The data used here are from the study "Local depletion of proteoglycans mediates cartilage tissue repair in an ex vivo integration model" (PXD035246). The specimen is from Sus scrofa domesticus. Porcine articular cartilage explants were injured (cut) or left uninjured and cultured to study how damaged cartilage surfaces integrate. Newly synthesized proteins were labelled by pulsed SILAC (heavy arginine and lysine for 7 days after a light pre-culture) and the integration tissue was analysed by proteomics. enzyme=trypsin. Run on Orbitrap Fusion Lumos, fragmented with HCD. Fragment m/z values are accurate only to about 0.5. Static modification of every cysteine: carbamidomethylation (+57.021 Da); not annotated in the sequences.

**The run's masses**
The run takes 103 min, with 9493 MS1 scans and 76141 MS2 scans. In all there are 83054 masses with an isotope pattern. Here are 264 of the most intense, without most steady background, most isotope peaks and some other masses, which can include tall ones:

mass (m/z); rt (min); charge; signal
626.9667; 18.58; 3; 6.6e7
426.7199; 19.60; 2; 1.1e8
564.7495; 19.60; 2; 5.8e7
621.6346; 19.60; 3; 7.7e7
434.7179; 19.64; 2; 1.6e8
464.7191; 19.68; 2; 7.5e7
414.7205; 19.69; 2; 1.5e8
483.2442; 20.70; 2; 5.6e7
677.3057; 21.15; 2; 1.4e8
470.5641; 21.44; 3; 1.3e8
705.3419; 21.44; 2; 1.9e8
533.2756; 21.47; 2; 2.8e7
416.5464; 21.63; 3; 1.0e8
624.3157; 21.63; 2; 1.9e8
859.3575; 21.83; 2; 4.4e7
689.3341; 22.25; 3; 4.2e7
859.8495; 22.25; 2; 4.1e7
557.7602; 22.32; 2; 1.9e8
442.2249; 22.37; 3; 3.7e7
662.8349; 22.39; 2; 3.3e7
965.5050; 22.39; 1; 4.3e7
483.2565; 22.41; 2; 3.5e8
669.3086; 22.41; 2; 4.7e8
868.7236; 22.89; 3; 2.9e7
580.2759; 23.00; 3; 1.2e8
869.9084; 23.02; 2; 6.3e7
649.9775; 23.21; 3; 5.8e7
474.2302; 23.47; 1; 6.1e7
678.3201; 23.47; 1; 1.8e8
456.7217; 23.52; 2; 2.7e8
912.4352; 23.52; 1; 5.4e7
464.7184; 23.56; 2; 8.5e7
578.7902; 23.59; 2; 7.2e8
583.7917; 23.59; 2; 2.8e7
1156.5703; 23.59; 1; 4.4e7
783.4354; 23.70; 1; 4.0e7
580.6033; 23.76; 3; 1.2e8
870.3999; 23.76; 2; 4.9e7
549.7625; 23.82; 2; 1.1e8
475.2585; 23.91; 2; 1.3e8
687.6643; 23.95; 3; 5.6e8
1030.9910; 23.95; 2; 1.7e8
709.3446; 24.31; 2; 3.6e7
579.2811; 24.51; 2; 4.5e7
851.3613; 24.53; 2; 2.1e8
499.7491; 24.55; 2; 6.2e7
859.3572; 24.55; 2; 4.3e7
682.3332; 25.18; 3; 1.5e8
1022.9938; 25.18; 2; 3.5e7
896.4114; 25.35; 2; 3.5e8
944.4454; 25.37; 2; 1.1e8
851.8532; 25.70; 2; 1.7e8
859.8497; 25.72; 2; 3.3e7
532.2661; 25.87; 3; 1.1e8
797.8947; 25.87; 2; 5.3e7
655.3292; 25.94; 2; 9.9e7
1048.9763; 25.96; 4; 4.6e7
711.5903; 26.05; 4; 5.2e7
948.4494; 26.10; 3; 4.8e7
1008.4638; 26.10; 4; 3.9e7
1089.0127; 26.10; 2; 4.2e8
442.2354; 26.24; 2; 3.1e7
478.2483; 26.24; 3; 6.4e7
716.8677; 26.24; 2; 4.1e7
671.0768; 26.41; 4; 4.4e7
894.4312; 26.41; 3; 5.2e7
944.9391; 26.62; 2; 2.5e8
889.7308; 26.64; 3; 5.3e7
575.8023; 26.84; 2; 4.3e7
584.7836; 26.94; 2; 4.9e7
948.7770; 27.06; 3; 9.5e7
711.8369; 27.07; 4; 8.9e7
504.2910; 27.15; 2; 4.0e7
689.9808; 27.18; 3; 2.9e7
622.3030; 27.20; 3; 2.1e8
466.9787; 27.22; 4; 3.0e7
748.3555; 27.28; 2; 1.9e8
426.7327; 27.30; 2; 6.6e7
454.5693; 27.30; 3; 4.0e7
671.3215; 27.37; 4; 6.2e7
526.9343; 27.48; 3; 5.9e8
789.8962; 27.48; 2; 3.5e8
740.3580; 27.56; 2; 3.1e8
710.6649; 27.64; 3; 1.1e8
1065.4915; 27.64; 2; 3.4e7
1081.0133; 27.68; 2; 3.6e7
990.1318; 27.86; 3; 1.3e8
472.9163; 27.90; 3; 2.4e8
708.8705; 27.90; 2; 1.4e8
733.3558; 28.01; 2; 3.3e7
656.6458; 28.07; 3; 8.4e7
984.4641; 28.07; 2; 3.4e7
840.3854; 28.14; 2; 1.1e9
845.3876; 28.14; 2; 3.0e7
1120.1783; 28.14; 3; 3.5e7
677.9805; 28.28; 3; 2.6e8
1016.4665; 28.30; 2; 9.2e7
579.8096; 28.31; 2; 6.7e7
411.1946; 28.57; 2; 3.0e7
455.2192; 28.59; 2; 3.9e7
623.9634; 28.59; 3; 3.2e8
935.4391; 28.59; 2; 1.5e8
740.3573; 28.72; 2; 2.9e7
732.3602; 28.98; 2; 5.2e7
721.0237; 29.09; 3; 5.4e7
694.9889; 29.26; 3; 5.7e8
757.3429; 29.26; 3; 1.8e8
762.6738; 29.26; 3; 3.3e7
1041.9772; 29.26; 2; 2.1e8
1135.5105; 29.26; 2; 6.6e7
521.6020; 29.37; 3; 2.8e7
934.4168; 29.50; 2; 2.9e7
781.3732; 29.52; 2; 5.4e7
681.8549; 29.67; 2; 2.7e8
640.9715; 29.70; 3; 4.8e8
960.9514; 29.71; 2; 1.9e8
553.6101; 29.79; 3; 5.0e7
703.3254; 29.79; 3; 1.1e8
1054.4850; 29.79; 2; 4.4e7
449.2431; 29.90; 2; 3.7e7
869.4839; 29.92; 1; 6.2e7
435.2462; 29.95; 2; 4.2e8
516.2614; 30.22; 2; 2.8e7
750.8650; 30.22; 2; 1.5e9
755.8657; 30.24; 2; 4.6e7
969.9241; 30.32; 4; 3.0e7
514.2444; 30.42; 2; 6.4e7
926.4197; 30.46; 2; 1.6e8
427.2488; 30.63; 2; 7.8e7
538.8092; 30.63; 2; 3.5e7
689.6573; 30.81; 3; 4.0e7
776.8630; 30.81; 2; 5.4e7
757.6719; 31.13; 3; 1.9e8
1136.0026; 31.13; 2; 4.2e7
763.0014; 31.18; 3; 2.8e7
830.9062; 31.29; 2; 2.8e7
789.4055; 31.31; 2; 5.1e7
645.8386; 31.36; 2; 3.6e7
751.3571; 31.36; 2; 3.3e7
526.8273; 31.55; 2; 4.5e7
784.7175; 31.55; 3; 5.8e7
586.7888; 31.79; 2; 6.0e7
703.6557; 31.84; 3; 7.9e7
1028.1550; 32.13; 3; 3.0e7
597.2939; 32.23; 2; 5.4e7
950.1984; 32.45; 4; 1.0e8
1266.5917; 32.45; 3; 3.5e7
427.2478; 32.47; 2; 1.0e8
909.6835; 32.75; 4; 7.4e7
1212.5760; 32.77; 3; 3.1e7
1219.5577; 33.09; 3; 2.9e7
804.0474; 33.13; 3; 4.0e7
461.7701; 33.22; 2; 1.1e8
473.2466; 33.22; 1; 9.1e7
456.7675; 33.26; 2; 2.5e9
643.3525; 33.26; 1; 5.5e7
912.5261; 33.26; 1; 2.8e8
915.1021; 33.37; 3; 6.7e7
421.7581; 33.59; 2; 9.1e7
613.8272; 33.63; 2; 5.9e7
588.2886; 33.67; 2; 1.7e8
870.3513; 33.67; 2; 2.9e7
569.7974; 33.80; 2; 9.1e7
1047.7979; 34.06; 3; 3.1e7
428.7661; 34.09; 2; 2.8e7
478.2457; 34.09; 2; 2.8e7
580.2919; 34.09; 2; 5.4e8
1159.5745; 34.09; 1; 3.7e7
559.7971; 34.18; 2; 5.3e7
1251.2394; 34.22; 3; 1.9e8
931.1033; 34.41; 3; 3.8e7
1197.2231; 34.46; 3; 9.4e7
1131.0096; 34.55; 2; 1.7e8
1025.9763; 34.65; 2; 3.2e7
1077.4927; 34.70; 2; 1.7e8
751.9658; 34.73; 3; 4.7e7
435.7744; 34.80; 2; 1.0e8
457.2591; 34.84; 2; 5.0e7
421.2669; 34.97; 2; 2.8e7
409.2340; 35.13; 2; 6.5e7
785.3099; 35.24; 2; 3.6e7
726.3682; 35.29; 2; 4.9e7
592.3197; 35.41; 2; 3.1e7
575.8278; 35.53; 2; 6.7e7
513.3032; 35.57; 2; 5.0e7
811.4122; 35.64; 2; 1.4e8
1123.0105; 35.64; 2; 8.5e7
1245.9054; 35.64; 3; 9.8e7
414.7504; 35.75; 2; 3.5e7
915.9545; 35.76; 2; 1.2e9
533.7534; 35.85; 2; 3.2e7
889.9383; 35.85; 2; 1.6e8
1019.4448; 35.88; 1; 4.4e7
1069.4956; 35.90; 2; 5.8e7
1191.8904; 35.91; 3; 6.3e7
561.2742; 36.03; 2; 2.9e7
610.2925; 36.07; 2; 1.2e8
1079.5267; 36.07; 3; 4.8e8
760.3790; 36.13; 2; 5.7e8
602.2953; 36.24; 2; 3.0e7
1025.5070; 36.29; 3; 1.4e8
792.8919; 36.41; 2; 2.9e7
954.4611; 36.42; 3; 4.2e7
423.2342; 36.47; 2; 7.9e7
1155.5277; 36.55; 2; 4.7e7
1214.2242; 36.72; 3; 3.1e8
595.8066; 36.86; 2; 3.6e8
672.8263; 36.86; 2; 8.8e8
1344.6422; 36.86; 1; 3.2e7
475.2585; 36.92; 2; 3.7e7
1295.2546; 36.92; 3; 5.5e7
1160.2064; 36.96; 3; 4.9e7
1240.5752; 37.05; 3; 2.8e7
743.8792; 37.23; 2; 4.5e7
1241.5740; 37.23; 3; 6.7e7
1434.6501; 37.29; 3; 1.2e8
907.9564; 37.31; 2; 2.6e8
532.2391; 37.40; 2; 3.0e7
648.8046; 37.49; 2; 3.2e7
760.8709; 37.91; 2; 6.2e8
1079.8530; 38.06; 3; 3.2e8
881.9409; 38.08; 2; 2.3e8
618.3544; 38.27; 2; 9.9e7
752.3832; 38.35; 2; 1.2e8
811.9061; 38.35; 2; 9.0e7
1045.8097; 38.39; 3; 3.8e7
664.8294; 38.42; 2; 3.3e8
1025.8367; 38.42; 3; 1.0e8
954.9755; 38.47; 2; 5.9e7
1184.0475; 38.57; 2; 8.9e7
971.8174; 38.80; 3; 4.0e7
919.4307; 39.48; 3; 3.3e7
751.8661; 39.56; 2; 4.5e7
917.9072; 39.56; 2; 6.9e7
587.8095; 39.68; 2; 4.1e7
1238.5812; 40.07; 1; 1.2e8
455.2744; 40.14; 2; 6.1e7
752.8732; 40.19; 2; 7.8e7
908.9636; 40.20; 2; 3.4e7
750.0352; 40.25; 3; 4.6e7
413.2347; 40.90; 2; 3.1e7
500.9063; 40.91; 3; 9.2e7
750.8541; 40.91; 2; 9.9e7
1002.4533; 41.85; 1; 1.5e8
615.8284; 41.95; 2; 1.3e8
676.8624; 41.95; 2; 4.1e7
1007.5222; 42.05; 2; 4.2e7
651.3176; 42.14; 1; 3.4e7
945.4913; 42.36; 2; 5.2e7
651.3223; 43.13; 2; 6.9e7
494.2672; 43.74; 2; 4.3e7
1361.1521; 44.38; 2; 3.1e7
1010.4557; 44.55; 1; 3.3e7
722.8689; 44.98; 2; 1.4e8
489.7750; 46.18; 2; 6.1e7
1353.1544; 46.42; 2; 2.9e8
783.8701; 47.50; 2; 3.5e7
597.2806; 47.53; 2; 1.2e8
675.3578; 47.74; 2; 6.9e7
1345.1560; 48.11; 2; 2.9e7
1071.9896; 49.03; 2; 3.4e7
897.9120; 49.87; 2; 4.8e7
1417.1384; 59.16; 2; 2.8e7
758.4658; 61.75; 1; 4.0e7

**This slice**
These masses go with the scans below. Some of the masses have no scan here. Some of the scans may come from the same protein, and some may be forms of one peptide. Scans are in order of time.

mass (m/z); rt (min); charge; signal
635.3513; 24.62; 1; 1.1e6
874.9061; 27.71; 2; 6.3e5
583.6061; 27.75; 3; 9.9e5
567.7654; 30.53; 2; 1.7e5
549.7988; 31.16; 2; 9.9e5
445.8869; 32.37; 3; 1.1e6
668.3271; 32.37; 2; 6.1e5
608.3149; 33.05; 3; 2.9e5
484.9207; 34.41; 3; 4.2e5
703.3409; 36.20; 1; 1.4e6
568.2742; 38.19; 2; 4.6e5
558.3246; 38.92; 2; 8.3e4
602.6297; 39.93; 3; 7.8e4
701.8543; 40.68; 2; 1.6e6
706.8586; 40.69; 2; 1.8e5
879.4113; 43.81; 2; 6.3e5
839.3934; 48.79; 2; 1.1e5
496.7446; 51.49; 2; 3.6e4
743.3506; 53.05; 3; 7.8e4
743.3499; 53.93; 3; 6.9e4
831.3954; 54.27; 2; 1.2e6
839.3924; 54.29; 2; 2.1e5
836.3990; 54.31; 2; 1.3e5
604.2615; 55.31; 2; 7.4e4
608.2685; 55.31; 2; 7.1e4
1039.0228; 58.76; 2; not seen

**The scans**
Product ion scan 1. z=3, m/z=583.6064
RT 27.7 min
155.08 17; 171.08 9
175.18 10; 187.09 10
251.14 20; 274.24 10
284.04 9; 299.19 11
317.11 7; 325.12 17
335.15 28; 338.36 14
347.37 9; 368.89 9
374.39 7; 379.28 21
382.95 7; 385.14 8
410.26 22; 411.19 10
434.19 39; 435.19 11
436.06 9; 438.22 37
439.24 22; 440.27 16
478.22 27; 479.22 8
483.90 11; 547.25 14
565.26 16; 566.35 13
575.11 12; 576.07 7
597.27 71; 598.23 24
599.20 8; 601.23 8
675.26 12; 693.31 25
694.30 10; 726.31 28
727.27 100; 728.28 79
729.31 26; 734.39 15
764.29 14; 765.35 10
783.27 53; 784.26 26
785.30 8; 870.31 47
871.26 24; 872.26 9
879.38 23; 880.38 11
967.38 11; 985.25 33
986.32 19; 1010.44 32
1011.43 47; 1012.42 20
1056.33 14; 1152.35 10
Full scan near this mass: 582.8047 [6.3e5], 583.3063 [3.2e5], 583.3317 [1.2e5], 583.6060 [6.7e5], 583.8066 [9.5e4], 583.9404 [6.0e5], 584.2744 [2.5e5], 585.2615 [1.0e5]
Fragment matches: y1 at 175.18; b2 at 251.14; y4++ at 299.19; y2-H2O at 317.11; y2 at 335.15; b6++ at 347.37; b7-NH3++ at 374.39; b3 at 379.28; b7++ at 382.95; y3 at 434.19; y3 iso1 at 435.19; b4 at 478.22; b4 iso1 at 479.22; b9++ at 483.90; b5-H2O at 547.25; b5 at 565.26; y4 at 597.27; y4 iso1 at 598.23; b6-H2O at 675.26; b6 at 693.31; b6 iso1 at 694.30; y5 at 726.31; b7 at 764.29; y6 at 783.27; y6 iso1 at 784.26; y7 at 870.31; y7 iso1 at 871.26; b8 at 879.38; b8 iso1 at 880.38; y8-H2O at 967.38; y8 at 985.25; y8 iso1 at 986.32; y9 at 1056.33; b11 at 1152.35
Peptide matches:
  LHQVSQADSGEYVCR 99%

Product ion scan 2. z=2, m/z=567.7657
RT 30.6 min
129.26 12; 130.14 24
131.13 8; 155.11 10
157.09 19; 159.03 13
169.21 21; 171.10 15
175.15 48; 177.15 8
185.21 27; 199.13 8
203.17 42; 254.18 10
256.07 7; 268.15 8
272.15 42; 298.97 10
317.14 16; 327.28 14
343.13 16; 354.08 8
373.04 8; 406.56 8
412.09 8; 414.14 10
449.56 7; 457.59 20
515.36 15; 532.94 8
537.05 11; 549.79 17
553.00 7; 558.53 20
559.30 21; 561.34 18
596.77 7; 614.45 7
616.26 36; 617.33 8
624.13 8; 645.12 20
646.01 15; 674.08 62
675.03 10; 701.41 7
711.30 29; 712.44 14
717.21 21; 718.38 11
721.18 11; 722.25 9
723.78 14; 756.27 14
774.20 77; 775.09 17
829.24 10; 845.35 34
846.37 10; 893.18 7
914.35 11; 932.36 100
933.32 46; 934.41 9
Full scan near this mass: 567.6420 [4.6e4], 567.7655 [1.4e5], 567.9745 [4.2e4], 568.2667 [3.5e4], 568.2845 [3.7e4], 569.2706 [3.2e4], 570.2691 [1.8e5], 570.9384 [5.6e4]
Fragment matches: Imm-W at 159.03; a2 at 175.15; y1 at 185.21; b2 at 203.17; b3-H2O at 272.15; b4-H2O at 343.13; y2-NH3 at 354.08; y5 at 616.26; y5 iso1 at 617.33; y6 at 717.21; y6 iso1 at 718.38; y7-H2O at 756.27; y7 at 774.20; y7 iso1 at 775.09; y8 at 845.35; y8 iso1 at 846.37; y9-H2O at 914.35; y9 at 932.36; y9 iso1 at 933.32
Peptide matches:
  TTSAGTGGMWR(+10) 99%

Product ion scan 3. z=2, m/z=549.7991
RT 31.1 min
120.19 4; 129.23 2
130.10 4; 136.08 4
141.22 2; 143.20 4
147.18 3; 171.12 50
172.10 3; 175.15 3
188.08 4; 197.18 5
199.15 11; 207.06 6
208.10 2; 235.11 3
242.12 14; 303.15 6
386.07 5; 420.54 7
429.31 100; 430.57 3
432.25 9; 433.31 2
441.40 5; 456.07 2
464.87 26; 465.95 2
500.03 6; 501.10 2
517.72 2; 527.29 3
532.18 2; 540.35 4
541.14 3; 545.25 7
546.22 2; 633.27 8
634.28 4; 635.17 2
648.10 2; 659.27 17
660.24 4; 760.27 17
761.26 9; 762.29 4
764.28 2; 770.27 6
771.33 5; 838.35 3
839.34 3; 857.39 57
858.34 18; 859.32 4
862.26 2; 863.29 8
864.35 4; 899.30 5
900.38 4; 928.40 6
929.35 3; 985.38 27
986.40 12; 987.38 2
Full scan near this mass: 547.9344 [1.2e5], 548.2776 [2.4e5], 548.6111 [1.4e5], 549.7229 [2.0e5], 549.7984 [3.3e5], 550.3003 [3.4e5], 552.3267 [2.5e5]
Fragment matches: b2 at 171.12; y1 at 175.15; b3 at 242.12; y2 at 303.15; y7++ at 429.31; y3 at 432.25; y3 iso1 at 433.31; y8++ at 464.87; y4-H2O at 527.29; y4 at 545.25; y4 iso1 at 546.22; y5 at 659.27; y5 iso1 at 660.24; y6 at 760.27; y6 iso1 at 761.26; y7 at 857.39; y7 iso1 at 858.34; y8 at 928.40; y8 iso1 at 929.35; y9 at 985.38; y9 iso1 at 986.40
Peptide matches:
  IGAPTNLEQR 99%

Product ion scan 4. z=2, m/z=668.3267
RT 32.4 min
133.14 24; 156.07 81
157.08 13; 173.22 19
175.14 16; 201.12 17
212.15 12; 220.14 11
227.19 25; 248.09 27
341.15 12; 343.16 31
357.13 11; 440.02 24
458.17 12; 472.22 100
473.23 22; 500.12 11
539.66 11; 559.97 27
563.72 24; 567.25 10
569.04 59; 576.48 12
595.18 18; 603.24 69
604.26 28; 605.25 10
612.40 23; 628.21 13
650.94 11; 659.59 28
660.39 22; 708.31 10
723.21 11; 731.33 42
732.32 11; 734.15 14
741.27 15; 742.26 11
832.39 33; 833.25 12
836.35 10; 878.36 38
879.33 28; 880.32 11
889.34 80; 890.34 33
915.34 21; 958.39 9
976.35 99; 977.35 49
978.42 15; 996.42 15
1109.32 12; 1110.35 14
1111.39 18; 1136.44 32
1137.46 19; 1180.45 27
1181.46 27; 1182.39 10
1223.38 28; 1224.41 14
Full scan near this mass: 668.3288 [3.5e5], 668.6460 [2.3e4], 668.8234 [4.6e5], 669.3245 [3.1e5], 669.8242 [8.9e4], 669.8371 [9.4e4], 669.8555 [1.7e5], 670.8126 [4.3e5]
Fragment matches: y1 at 156.07; y2 at 227.19; b4-H2O at 341.15; b5-H2O or y7++ at 440.02; b5 at 458.17; y4 at 500.12; y9++ at 539.66; b6 at 595.18; y5 at 628.21; prec-H2O++ at 659.59; b7 at 708.31; y6 at 741.27; b8 at 836.35; y7 at 878.36; b9 at 996.42; b10 at 1109.32; b11 at 1180.45
Peptide matches:
  AGETVHLQCLAH 99%

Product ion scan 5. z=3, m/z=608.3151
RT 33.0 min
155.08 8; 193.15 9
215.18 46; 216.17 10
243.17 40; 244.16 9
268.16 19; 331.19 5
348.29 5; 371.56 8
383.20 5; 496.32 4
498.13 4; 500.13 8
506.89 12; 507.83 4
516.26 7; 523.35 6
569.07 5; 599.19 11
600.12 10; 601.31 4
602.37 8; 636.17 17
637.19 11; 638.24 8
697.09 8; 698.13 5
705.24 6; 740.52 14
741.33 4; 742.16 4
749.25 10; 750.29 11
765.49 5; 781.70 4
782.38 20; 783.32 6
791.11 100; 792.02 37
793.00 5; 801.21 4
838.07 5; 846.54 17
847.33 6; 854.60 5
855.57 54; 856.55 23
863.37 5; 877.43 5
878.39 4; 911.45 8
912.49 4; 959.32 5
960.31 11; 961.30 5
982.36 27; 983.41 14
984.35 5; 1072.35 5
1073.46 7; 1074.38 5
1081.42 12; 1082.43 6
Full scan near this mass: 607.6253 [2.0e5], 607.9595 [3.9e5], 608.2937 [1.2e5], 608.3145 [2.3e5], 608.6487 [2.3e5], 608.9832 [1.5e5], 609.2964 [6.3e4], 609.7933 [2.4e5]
Fragment matches: y1 at 155.08; a2 at 215.18; b2 at 243.17; y2 at 268.16; y3 at 383.20; y4 at 496.32; b5-H2O at 500.13; y13++ at 697.09; y14++ at 740.52; y7 at 782.38; y7 iso1 at 783.32; y15++ at 791.11; y16-H2O++ at 846.54; y16++ at 855.57; y8 at 911.45; y9 at 982.36; y9 iso1 at 983.41; y10 at 1081.42; y10 iso1 at 1082.43
Peptide matches:
  IETSSSHVAEGQTLDLK(+8) 99%

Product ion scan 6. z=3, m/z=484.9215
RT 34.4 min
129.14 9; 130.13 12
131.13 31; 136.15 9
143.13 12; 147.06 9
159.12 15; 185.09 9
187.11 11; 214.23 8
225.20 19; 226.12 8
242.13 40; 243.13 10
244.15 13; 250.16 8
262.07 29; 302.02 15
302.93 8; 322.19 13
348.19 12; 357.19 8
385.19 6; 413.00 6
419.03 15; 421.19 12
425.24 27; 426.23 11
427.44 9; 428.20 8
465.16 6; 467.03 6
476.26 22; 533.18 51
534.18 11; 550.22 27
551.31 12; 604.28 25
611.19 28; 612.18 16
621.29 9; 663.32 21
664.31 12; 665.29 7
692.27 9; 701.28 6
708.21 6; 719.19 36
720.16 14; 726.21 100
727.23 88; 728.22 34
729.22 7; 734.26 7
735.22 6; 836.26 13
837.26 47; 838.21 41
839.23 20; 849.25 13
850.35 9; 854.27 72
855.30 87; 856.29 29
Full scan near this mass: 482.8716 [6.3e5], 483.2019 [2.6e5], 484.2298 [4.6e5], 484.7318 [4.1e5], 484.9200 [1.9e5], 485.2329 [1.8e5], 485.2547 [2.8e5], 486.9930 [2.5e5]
Fragment matches: Imm-Y at 136.15; y1 or b2 at 185.09; b3 at 322.19; y2 at 348.19; b4 at 421.19; b8++ at 425.24; y3 at 476.26; y4 at 533.18; y4 iso1 at 534.18; b5 at 550.22; b5 iso1 at 551.31; y5 at 604.28; b6 at 663.32; y6-H2O at 701.28; y6 at 719.19; y6 iso1 at 720.16; b7 at 734.26
Peptide matches:
  IAHVELADAGQYR(+10) 99%

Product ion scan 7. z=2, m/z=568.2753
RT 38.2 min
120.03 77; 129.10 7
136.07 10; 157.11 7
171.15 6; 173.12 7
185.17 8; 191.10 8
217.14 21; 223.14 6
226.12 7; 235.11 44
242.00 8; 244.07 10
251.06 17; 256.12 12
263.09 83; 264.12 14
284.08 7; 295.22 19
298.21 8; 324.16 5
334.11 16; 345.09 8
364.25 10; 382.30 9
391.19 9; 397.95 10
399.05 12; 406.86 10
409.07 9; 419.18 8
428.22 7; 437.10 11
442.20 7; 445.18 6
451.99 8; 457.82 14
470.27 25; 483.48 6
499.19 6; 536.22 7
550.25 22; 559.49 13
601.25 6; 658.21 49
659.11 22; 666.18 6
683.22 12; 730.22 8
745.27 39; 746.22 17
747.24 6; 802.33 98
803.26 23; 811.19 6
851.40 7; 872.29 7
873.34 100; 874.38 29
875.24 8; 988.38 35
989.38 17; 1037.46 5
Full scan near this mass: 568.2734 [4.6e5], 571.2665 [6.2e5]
Fragment matches: y1 at 185.17; a2 at 235.11; b2 at 263.09; y2 at 298.21; b3 at 334.11; y7-H2O++ at 364.25; b4 at 391.19; y3 at 399.05; y9++ at 437.10; y4 at 470.27; prec-H2O++ at 559.49; y5 at 601.25; y6 at 658.21; y6 iso1 at 659.11; b7 at 666.18; y7 at 745.27; y7 iso1 at 746.22; y8 at 802.33; y8 iso1 at 803.26; y9 at 873.34; y9 iso1 at 874.38; y10 at 988.38; y10 iso1 at 989.38
Peptide matches:
  FDAGSGMATIR(+10) 99%

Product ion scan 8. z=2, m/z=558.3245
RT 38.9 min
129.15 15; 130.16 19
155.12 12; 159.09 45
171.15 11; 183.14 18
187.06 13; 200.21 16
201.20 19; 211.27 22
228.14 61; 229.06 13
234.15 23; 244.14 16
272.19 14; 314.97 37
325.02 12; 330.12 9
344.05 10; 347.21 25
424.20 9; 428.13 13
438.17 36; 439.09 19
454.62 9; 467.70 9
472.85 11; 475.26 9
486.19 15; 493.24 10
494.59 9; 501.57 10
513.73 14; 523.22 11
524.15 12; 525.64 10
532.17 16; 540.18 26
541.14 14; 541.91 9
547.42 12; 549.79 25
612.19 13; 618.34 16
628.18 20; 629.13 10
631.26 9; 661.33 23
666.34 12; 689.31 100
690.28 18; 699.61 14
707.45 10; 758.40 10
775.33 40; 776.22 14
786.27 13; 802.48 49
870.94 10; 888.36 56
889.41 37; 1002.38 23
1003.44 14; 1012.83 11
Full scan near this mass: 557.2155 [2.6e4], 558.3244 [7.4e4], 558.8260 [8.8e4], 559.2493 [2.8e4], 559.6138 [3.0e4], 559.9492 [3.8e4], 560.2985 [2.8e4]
Fragment matches: y1-H2O at 129.15; a2 at 200.21; b2 at 228.14; y2 at 234.15; y3-NH3 at 330.12; y3 at 347.21; b4-NH3 at 438.17; y5 at 547.42; y6 at 661.33; y7-NH3 at 758.40; y7 at 775.33; y7 iso1 at 776.22; y8 at 888.36; y8 iso1 at 889.41; y9 at 1002.38; y9 iso1 at 1003.44
Peptide matches:
  LNLNNTVLSK 99%

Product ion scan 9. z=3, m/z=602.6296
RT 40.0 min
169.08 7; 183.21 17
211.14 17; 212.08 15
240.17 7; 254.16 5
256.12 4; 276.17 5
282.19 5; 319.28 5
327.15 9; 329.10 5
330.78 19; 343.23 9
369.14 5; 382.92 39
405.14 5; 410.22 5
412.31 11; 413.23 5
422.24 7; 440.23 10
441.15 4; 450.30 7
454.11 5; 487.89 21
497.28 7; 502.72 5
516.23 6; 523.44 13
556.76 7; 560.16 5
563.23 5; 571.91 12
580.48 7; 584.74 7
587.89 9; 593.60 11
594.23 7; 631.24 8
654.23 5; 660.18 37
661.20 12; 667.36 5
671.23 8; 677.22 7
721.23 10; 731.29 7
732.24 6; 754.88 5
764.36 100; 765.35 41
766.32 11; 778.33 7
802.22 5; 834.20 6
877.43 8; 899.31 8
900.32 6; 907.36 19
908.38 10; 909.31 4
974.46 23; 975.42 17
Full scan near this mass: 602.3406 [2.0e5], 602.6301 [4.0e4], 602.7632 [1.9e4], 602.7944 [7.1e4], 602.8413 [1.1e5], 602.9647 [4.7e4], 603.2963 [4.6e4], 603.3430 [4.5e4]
Fragment matches: y3 at 319.28; y6++ at 330.78; b3 at 405.14; y9++ at 450.30; b8++ at 502.72; y5 at 563.23; b5 at 631.24; y6 at 660.18; y6 iso1 at 661.20; y7 at 731.29; b6 at 778.33; y8 at 802.22; y9 at 899.31; b7 at 907.36; b7 iso1 at 908.38
Peptide matches:
  KEM(ox)LLFEPAAPEDSGR 99%

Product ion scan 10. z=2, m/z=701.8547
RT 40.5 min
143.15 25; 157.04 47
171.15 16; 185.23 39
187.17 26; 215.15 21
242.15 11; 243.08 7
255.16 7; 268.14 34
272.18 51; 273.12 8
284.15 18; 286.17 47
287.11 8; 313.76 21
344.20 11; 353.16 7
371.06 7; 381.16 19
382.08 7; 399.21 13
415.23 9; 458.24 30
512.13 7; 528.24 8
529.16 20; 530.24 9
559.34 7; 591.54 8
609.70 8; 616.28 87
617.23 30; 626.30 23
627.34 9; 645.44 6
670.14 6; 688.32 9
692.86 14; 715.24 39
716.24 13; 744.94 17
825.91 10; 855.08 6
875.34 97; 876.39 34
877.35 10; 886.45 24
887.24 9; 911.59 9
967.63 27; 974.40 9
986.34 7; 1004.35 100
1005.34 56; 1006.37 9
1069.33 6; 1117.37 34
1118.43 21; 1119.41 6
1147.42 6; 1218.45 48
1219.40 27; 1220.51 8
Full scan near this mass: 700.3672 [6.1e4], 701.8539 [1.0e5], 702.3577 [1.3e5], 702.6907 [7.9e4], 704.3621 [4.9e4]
Fragment matches: a2 at 157.04; b2 at 185.23; y2-NH3 at 255.16; b3-H2O at 268.14; y2 at 272.18; b3 at 286.17; a4 at 371.06; b4-H2O at 381.16; b4-H2O iso1 at 382.08; b4 at 399.21; y4 at 458.24; y5-NH3 at 512.13; b5 at 528.24; y5 at 529.16; y5 iso1 at 530.24; y10++ at 559.34; y11++ at 609.70; y6 at 616.28; y6 iso1 at 617.23; b6-H2O at 670.14; b6 at 688.32; prec-H2O++ at 692.86; y7 at 715.24; y7 iso1 at 716.24; y8 at 875.34; y8 iso1 at 876.39; a10 at 974.40; y9-H2O at 986.34; y9 at 1004.35; y9 iso1 at 1005.34; y10 at 1117.37; y10 iso1 at 1118.43; y11 at 1218.45; y11 iso1 at 1219.40
Peptide matches:
  AITLECVSAGEPR 99%

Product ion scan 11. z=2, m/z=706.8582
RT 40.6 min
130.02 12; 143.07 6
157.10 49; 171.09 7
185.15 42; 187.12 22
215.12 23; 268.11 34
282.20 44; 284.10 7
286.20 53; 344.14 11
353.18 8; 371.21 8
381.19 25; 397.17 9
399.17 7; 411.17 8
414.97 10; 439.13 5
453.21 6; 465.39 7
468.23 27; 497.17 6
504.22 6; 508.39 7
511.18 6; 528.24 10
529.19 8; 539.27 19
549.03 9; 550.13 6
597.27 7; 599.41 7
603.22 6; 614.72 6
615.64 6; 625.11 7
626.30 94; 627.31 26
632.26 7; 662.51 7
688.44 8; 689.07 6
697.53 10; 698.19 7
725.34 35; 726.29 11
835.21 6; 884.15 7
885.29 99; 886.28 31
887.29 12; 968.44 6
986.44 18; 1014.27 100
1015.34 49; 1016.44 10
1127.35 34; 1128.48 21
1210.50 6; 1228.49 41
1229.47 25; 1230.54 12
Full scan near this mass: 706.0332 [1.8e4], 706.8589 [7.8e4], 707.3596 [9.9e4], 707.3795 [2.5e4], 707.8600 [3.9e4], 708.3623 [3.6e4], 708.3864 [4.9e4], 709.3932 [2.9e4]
Against scan 10, the neutral mass is about 10.01 Da heavier. Recurring here: scan 10's b3, b4, b5 and b6. Moved by the same mass: that scan's y2 to 282.20, y4 to 468.23, y5 to 539.27, y6 to 626.30, y7 to 725.34.
Fragment matches: a2 at 157.10; y1 or b2 at 185.15; b3-H2O at 268.11; y2 at 282.20; b3 at 286.20; a4 at 371.21; b4-H2O at 381.19; b4 at 399.17; y3 at 411.17; y4 at 468.23; b5 at 528.24; y5 at 539.27; y6 at 626.30; y6 iso1 at 627.31; b6 at 688.44; y7 at 725.34; y7 iso1 at 726.29; y8 at 885.29; y8 iso1 at 886.28; y9 at 1014.27; y9 iso1 at 1015.34; y10 at 1127.35; y10 iso1 at 1128.48; y11 at 1228.49; y11 iso1 at 1229.47
Peptide matches:
  AITLECVSAGEPR(+10) 99%

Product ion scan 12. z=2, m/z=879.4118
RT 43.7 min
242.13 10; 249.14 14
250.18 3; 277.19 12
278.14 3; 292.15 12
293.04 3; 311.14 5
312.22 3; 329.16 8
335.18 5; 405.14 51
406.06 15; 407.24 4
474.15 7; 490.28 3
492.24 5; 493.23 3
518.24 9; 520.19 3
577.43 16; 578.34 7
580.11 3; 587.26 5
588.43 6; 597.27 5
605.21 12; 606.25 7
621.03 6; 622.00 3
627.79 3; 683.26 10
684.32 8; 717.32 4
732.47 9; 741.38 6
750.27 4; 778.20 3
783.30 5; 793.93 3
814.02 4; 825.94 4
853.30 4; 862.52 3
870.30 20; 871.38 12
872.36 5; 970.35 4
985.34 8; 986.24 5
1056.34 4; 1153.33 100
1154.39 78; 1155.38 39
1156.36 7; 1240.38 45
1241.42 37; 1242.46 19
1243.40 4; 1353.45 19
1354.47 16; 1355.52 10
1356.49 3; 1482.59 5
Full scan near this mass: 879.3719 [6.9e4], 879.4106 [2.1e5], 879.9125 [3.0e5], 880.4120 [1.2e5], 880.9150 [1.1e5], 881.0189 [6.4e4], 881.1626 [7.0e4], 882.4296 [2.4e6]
Fragment matches: a2 at 249.14; b2 at 277.19; y2 at 335.18; b3 at 405.14; b3 iso1 at 406.06; a4 at 490.28; b4 at 518.24; y10++ or a5 at 577.43; y4-NH3 at 580.11; b5-H2O at 587.26; b5-NH3 at 588.43; y4 at 597.27; b5 at 605.21; y13-H2O++ at 732.47; y13++ at 741.38; y6 at 783.30; y7-NH3 at 853.30; y8 at 985.34; y8 iso1 at 986.24; y9 at 1056.34; y10 at 1153.33; y10 iso1 at 1154.39; y11 at 1240.38; y11 iso1 at 1241.42; y12 at 1353.45; y12 iso1 at 1354.47
Peptide matches:
  LYQLSPADSGEYVCR 99%

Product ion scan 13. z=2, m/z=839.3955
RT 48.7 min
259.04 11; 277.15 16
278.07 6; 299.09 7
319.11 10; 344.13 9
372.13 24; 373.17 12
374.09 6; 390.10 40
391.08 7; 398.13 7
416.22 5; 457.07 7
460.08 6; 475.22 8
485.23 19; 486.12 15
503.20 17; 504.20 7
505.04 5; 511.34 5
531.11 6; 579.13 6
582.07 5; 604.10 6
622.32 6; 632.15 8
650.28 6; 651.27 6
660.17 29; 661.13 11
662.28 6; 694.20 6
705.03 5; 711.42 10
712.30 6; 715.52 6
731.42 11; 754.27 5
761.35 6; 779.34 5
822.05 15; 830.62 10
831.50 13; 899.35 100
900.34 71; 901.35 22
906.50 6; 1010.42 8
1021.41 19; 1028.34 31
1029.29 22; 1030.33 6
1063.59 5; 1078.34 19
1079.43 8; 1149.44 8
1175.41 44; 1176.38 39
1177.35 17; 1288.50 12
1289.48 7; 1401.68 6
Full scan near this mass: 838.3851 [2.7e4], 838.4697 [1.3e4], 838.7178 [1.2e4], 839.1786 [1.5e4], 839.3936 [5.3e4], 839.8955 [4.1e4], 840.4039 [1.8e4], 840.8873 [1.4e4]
Against scan 9, this peptide measures about 128.09 Da lighter. The peaks in common include that scan's y3, y6, y7 and y9. Shifted by that mass: that scan's b3 to 277.15 (b2 here), b5 to 503.20 (b4 here), b6 to 650.28 (b5 here), b7 to 779.34 (b6 here).
Fragment matches: b2-H2O at 259.04; b2 at 277.15; y3 at 319.11; b3-H2O at 372.13; b3 at 390.10; b3 iso1 at 391.08; y4-H2O at 416.22; a4 at 475.22; b4-H2O at 485.23; b4 at 503.20; b4 iso1 at 504.20; a5 at 622.32; b5-H2O at 632.15; b5 at 650.28; y6 at 660.17; y6 iso1 at 661.13; y7 at 731.42; b6-H2O at 761.35; b6 at 779.34; prec-H2O++ at 830.62; y9 at 899.35; y9 iso1 at 900.34; y10-H2O at 1010.42; y10 at 1028.34; y10 iso1 at 1029.29; y11 at 1175.41; y11 iso1 at 1176.38; y12 at 1288.50; y12 iso1 at 1289.48; y13 at 1401.68
Peptide matches:
  EM(ox)LLFEPAAPEDSGR 99%

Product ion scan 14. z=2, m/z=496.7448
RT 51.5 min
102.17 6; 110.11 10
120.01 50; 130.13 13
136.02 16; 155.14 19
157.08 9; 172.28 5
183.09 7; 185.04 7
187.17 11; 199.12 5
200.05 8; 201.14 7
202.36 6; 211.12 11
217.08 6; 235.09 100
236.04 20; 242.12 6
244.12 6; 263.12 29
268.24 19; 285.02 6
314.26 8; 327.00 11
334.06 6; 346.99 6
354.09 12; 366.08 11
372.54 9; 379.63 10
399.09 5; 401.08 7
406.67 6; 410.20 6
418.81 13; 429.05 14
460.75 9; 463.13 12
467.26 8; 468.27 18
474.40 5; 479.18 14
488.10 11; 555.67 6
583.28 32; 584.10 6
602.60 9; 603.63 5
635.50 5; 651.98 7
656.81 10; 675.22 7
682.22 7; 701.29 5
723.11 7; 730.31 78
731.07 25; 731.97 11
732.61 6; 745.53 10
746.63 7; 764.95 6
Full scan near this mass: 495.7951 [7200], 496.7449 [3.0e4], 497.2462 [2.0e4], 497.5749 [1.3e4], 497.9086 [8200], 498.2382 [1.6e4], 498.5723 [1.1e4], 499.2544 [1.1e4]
Fragment matches: Imm-F at 120.01; y1 at 155.14; a2 at 235.09; b2 at 263.12; y2 at 268.24; b3 at 410.20; y4 at 468.27; y5 at 583.28; y5 iso1 at 584.10; y6 at 730.31
Peptide matches:
  DFFDAEIK(+8) 95%

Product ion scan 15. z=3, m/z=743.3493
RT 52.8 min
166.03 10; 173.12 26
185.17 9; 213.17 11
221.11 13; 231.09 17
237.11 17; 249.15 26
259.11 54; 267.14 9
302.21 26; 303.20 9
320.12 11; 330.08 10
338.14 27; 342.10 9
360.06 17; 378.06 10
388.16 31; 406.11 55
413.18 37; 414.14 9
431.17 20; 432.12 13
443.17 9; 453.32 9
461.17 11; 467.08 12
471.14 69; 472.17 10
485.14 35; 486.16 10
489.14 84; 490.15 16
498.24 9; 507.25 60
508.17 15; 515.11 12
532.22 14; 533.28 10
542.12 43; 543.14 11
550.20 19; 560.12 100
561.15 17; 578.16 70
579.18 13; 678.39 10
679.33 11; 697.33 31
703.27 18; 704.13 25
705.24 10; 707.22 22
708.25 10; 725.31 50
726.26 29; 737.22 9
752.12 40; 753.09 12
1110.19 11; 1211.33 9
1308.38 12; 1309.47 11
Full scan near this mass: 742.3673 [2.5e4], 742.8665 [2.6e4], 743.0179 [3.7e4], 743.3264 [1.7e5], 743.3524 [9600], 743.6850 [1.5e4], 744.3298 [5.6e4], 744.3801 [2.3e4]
Fragment matches: y2-NH3 at 259.11; y3 at 413.18; y3 iso1 at 414.14; y11++ at 703.27; b6 at 725.31; b6 iso1 at 726.26; prec-H2O+++ at 737.22; y12++ at 752.12; y9 at 1211.33; y10 at 1308.38; y10 iso1 at 1309.47
Peptide matches:
  IPDWVNPPPTCCLTYHEK via the M+1 peak 60%
  EEICRLAAQEPQGQGEEQR 5%
  other 35%

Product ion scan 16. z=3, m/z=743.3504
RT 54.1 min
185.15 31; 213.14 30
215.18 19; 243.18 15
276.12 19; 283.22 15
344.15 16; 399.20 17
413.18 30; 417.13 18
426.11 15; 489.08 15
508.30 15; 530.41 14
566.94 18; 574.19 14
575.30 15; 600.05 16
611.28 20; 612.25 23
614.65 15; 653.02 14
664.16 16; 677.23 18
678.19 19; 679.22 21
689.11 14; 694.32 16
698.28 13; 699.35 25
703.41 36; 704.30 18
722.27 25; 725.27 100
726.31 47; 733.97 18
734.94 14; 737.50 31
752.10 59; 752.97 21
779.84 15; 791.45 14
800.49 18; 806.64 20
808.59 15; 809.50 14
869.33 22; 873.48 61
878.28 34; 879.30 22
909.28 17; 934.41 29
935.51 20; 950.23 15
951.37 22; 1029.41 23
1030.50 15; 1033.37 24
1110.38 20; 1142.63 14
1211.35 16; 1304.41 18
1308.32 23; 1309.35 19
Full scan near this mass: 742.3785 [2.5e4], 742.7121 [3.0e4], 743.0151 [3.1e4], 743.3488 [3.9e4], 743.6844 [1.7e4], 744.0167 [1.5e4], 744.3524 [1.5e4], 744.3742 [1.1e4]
Fragment matches: y2 at 276.12; y3 at 413.18; b5 at 611.28; y5 at 677.23; y11++ at 703.41; b6 at 725.27; b6 iso1 at 726.31; y12++ at 752.10; y7 at 950.23; y15++ at 951.37; y8 at 1110.38; y9 at 1211.35
Peptide matches:
  IPDWVNPPPTCCLTYHEK via the M+1 peak 99%

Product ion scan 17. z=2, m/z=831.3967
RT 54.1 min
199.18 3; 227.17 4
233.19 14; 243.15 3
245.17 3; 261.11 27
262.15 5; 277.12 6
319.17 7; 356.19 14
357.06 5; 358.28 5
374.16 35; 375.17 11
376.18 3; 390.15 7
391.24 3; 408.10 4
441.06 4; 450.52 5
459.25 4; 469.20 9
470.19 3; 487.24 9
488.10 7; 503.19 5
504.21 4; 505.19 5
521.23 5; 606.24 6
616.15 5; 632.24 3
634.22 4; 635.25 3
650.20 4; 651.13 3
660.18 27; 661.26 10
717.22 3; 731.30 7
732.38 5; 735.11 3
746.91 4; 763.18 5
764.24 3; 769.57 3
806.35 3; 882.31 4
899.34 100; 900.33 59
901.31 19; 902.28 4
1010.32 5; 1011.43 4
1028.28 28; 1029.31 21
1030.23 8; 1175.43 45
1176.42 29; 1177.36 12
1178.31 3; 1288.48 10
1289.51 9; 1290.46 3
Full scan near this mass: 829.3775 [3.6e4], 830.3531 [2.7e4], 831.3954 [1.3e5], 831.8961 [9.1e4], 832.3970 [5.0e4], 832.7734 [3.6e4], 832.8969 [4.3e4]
Against scan 13, this peptide measures about 16.00 Da lighter. The peaks in common include that scan's y3, y6, y7, y9, y10, y11 and y12. Shifted by that mass: that scan's b2 to 261.11, b3 to 374.16, b4 to 487.24, b5 to 634.22, b6 to 763.18.
Fragment matches: a2 at 233.19; b2-H2O at 243.15; b2 at 261.11; y3 at 319.17; b3-H2O at 356.19; b3 at 374.16; b3 iso1 at 375.17; a4 at 459.25; b4-H2O at 469.20; b4-H2O iso1 at 470.19; b4 at 487.24; a5 at 606.24; b5-H2O at 616.15; b5 at 634.22; y6 at 660.18; y6 iso1 at 661.26; y7 at 731.30; b6 at 763.18; b6 iso1 at 764.24; y9-NH3 at 882.31; y9 at 899.34; y9 iso1 at 900.33; y10-H2O at 1010.32; y10 at 1028.28; y10 iso1 at 1029.31; y11 at 1175.43; y11 iso1 at 1176.42; y12 at 1288.48; y12 iso1 at 1289.51
Peptide matches:
  EMLLFEPAAPEDSGR 99%

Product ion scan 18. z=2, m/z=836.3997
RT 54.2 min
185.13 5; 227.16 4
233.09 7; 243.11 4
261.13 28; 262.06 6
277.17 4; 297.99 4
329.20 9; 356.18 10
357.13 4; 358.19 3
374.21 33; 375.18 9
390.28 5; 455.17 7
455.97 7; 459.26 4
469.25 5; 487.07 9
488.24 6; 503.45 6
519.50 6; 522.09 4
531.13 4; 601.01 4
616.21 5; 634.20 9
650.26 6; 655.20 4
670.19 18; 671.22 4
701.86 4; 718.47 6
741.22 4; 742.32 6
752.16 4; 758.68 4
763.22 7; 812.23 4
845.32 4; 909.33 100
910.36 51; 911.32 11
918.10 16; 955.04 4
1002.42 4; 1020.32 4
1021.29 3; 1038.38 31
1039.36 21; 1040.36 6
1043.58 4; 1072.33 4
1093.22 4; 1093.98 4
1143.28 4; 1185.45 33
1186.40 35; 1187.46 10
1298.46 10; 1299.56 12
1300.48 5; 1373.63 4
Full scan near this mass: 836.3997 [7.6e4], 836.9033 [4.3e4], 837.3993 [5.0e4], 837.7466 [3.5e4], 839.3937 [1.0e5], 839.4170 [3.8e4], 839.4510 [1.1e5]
Relative to scan 17, this peptide measures about 10.01 Da heavier. The peaks in common include that scan's b2, b3, b4, b5 and b6. Shifted by that mass: scan 17's y3 to 329.20, y6 to 670.19, y7 to 741.22, y9 to 909.33, y10 to 1038.38.
Fragment matches: y1 at 185.13; a2 at 233.09; b2-H2O at 243.11; b2 at 261.13; y3 at 329.20; b3-H2O at 356.18; b3 at 374.21; b3 iso1 at 375.18; y9++ at 455.17; a4 at 459.26; b4-H2O at 469.25; b4 at 487.07; b5-H2O at 616.21; b5 at 634.20; y6 at 670.19; y6 iso1 at 671.22; y7 at 741.22; b6 at 763.22; y8 at 812.23; y9 at 909.33; y9 iso1 at 910.36; b9 at 1002.42; y10-H2O at 1020.32; y10 at 1038.38; y10 iso1 at 1039.36; y11 at 1185.45; y12 at 1298.46
Peptide matches:
  EMLLFEPAAPEDSGR(+10) 99%

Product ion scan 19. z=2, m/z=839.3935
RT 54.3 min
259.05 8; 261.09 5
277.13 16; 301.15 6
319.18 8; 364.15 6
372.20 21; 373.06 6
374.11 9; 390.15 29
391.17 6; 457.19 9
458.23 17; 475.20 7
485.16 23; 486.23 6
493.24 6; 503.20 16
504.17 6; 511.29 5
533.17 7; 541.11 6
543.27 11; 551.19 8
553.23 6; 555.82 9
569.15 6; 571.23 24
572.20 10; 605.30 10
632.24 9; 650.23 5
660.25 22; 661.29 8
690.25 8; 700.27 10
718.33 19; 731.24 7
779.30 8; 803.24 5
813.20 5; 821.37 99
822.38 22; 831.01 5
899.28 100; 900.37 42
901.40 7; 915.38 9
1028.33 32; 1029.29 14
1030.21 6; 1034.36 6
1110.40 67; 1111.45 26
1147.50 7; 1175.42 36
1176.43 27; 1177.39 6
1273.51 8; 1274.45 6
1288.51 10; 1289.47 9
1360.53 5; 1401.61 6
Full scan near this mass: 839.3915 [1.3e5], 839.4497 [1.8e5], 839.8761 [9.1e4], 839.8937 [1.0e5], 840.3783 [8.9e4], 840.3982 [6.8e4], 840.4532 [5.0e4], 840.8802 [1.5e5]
Same precursor as scan 13, but 6 min later. Recurring here: that scan's y3, y6, y7, y9, y10, y11, y12 and y13.
Fragment matches: b2-H2O at 259.05; b2 at 277.13; y3-H2O at 301.15; y3 at 319.18; b3-H2O at 372.20; b3 at 390.15; b3 iso1 at 391.17; a4 at 475.20; b4-H2O at 485.16; b4-H2O iso1 at 486.23; b4 at 503.20; b4 iso1 at 504.17; b5-H2O at 632.24; b5 at 650.23; y6 at 660.25; y6 iso1 at 661.29; y7 at 731.24; b6 at 779.30; y9 at 899.28; y9 iso1 at 900.37; y10 at 1028.33; y10 iso1 at 1029.29; y11 at 1175.42; y11 iso1 at 1176.43; y12 at 1288.51; y12 iso1 at 1289.47; y13 at 1401.61
Peptide matches:
  EM(ox)LLFEPAAPEDSGR 99%

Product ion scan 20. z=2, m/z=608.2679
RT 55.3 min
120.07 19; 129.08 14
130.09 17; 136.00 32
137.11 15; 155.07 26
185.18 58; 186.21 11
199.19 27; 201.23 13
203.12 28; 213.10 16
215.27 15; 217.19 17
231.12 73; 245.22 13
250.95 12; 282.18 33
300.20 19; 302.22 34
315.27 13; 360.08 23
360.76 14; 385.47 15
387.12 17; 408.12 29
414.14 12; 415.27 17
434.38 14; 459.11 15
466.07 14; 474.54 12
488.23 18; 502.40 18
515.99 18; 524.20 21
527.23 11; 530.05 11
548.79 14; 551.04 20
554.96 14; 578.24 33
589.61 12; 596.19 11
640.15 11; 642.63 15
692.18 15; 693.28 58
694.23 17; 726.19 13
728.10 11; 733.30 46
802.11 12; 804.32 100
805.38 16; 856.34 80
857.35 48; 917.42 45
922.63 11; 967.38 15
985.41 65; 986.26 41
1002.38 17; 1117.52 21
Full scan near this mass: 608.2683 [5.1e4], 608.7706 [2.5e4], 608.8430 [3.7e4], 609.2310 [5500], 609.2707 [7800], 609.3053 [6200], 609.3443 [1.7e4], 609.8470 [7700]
Fragment matches: Imm-F at 120.07; Imm-Y at 136.00; y1 at 155.07; b2 at 231.12; y2 at 302.22; b3 at 360.08; y3 at 415.27; y4 at 578.24; y5 at 693.28; y5 iso1 at 694.23; y6 at 856.34; y6 iso1 at 857.35; y7-H2O at 967.38; y7 at 985.41; y7 iso1 at 986.26
Peptide matches:
  DDEYDYLFK(+8) 99%

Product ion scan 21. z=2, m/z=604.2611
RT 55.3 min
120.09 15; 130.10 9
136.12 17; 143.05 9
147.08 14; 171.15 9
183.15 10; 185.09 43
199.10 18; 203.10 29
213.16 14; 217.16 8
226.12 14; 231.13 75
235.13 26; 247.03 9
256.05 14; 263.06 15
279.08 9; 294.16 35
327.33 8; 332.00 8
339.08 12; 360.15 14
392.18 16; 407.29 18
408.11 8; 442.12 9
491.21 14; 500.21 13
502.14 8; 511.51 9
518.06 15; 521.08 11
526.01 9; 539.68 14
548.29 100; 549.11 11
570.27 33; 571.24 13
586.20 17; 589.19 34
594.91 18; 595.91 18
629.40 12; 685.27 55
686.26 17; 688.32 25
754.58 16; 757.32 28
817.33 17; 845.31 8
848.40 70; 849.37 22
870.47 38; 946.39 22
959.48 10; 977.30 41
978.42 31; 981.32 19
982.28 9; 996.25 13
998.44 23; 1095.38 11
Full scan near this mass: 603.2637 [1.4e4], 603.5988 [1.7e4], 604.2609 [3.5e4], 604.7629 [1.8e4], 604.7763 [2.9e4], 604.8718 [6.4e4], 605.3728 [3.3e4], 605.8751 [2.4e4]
Against scan 20, the neutral mass is about 8.01 Da lighter. Recurring here: that scan's b2 and b3. Moved by the same mass: scan 20's y1 to 147.08, y2 to 294.16, y3 to 407.29, y4 to 570.27, y5 to 685.27.
Fragment matches: Imm-F at 120.09; y1-NH3 at 130.10; Imm-Y at 136.12; y1 at 147.08; a2 at 203.10; b2 at 231.13; y2 at 294.16; a3 at 332.00; b3 at 360.15; y3 at 407.29; y4 at 570.27; y4 iso1 at 571.24; y5 at 685.27; y5 iso1 at 686.26; y6 at 848.40; y6 iso1 at 849.37; y7 at 977.30; y7 iso1 at 978.42
Peptide matches:
  DDEYDYLFK 99%

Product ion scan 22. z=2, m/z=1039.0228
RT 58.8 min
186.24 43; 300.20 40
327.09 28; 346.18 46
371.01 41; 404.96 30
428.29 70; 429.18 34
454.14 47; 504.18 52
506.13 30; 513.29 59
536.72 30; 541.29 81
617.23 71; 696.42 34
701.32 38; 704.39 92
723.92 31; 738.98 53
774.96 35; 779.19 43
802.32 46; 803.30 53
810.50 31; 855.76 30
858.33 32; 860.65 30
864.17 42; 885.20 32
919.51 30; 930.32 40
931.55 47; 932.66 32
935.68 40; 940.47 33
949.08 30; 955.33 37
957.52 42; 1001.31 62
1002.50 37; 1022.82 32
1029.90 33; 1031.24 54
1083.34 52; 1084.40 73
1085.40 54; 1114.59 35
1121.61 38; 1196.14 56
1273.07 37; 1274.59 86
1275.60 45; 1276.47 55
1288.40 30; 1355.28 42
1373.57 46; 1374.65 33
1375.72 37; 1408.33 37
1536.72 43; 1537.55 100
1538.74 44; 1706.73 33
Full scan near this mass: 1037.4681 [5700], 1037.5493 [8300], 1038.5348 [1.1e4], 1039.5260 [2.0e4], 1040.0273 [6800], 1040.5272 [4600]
Fragment matches: b3 at 300.20; y3 at 346.18; b4 at 371.01; b5 at 428.29; y5 at 504.18; b6 at 541.29; y6 at 617.23; b7 at 704.39; y8 at 802.32; b8 at 803.30; y9 at 930.32; y10 at 1001.31; y10 iso1 at 1002.50; prec-H2O++ at 1029.90; y11 at 1114.59; y12 at 1274.59; y13 at 1373.57; y13 iso1 at 1374.65; y14 at 1536.72; y16 at 1706.73
Peptide matches:
  PSDAGIYVCLAQNALGTAQK 99%

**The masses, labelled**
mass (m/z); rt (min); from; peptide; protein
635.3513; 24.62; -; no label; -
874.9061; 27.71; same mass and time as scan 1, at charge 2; LHQVSQADSGEYVCR; Basement membrane-specific heparan sulfate proteoglycan core protein (A0A481BCW8)
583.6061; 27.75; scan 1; LHQVSQADSGEYVCR; Basement membrane-specific heparan sulfate proteoglycan core protein (A0A481BCW8)
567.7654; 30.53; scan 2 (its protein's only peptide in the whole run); TTSAGTGGMWR(+10); SEC61B (rests on one peptide)
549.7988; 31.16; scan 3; IGAPTNLEQR; Basement membrane-specific heparan sulfate proteoglycan core protein (A0A481BCW8)
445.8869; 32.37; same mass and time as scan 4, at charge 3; AGETVHLQCLAH; Basement membrane-specific heparan sulfate proteoglycan core protein (A0A481BCW8)
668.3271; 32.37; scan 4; AGETVHLQCLAH; Basement membrane-specific heparan sulfate proteoglycan core protein (A0A481BCW8)
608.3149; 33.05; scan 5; IETSSSHVAEGQTLDLK(+8); Basement membrane-specific heparan sulfate proteoglycan core protein (A0A481BCW8)
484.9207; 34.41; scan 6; IAHVELADAGQYR(+10); Basement membrane-specific heparan sulfate proteoglycan core protein (A0A481BCW8)
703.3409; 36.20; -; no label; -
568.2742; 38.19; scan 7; FDAGSGMATIR(+10); Basement membrane-specific heparan sulfate proteoglycan core protein (A0A481BCW8)
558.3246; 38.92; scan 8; LNLNNTVLSK; EPRS1
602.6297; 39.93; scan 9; KEM(ox)LLFEPAAPEDSGR; Basement membrane-specific heparan sulfate proteoglycan core protein (A0A481BCW8)
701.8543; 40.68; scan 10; AITLECVSAGEPR; Basement membrane-specific heparan sulfate proteoglycan core protein (A0A481BCW8)
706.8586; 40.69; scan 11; AITLECVSAGEPR(+10); Basement membrane-specific heparan sulfate proteoglycan core protein (A0A481BCW8)
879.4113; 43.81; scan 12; LYQLSPADSGEYVCR; Basement membrane-specific heparan sulfate proteoglycan core protein (A0A481BCW8)
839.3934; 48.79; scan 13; EM(ox)LLFEPAAPEDSGR; Basement membrane-specific heparan sulfate proteoglycan core protein (A0A481BCW8)
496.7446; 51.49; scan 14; DFFDAEIK(+8); EPRS1
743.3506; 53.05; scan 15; IPDWVNPPPTCCLTYHEK via the M+1 peak (uncertain); C-C motif chemokine (A0A8D0X662), if the peptide is right
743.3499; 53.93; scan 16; IPDWVNPPPTCCLTYHEK via the M+1 peak; C-C motif chemokine (A0A8D0X662)
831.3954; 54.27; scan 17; EMLLFEPAAPEDSGR; Basement membrane-specific heparan sulfate proteoglycan core protein (A0A481BCW8)
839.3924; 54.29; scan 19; EM(ox)LLFEPAAPEDSGR; Basement membrane-specific heparan sulfate proteoglycan core protein (A0A481BCW8)
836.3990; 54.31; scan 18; EMLLFEPAAPEDSGR(+10); Basement membrane-specific heparan sulfate proteoglycan core protein (A0A481BCW8)
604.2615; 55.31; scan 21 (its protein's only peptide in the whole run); DDEYDYLFK; RAB11A (rests on one peptide)
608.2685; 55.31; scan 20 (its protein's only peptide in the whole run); DDEYDYLFK(+8); RAB11A (rests on one peptide)
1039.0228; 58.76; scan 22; PSDAGIYVCLAQNALGTAQK; Basement membrane-specific heparan sulfate proteoglycan core protein (A0A481BCW8)

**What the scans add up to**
- Scans 1, 3, 4, 5, 6, 7, 9, 10, 11, 12, 13, 17, 18, 19 and 22: 11 peptides of Basement membrane-specific heparan sulfate proteoglycan core protein (A0A481BCW8). These scans cover residues 2793-2807, 2844-2860, 2991-3005, 3142-3154, 3162-3171, 3189-3208, 3324-3335, 3359-3374, 3554-3566 and 3749-3759 of its 4403 residues.
- Scans 8 and 14: 2 peptides of Bifunctional glutamate/proline--tRNA ligase (EPRS1, A0A8D1MZQ5). These scans cover residues 451-460 and 1094-1101 of its 1544 residues.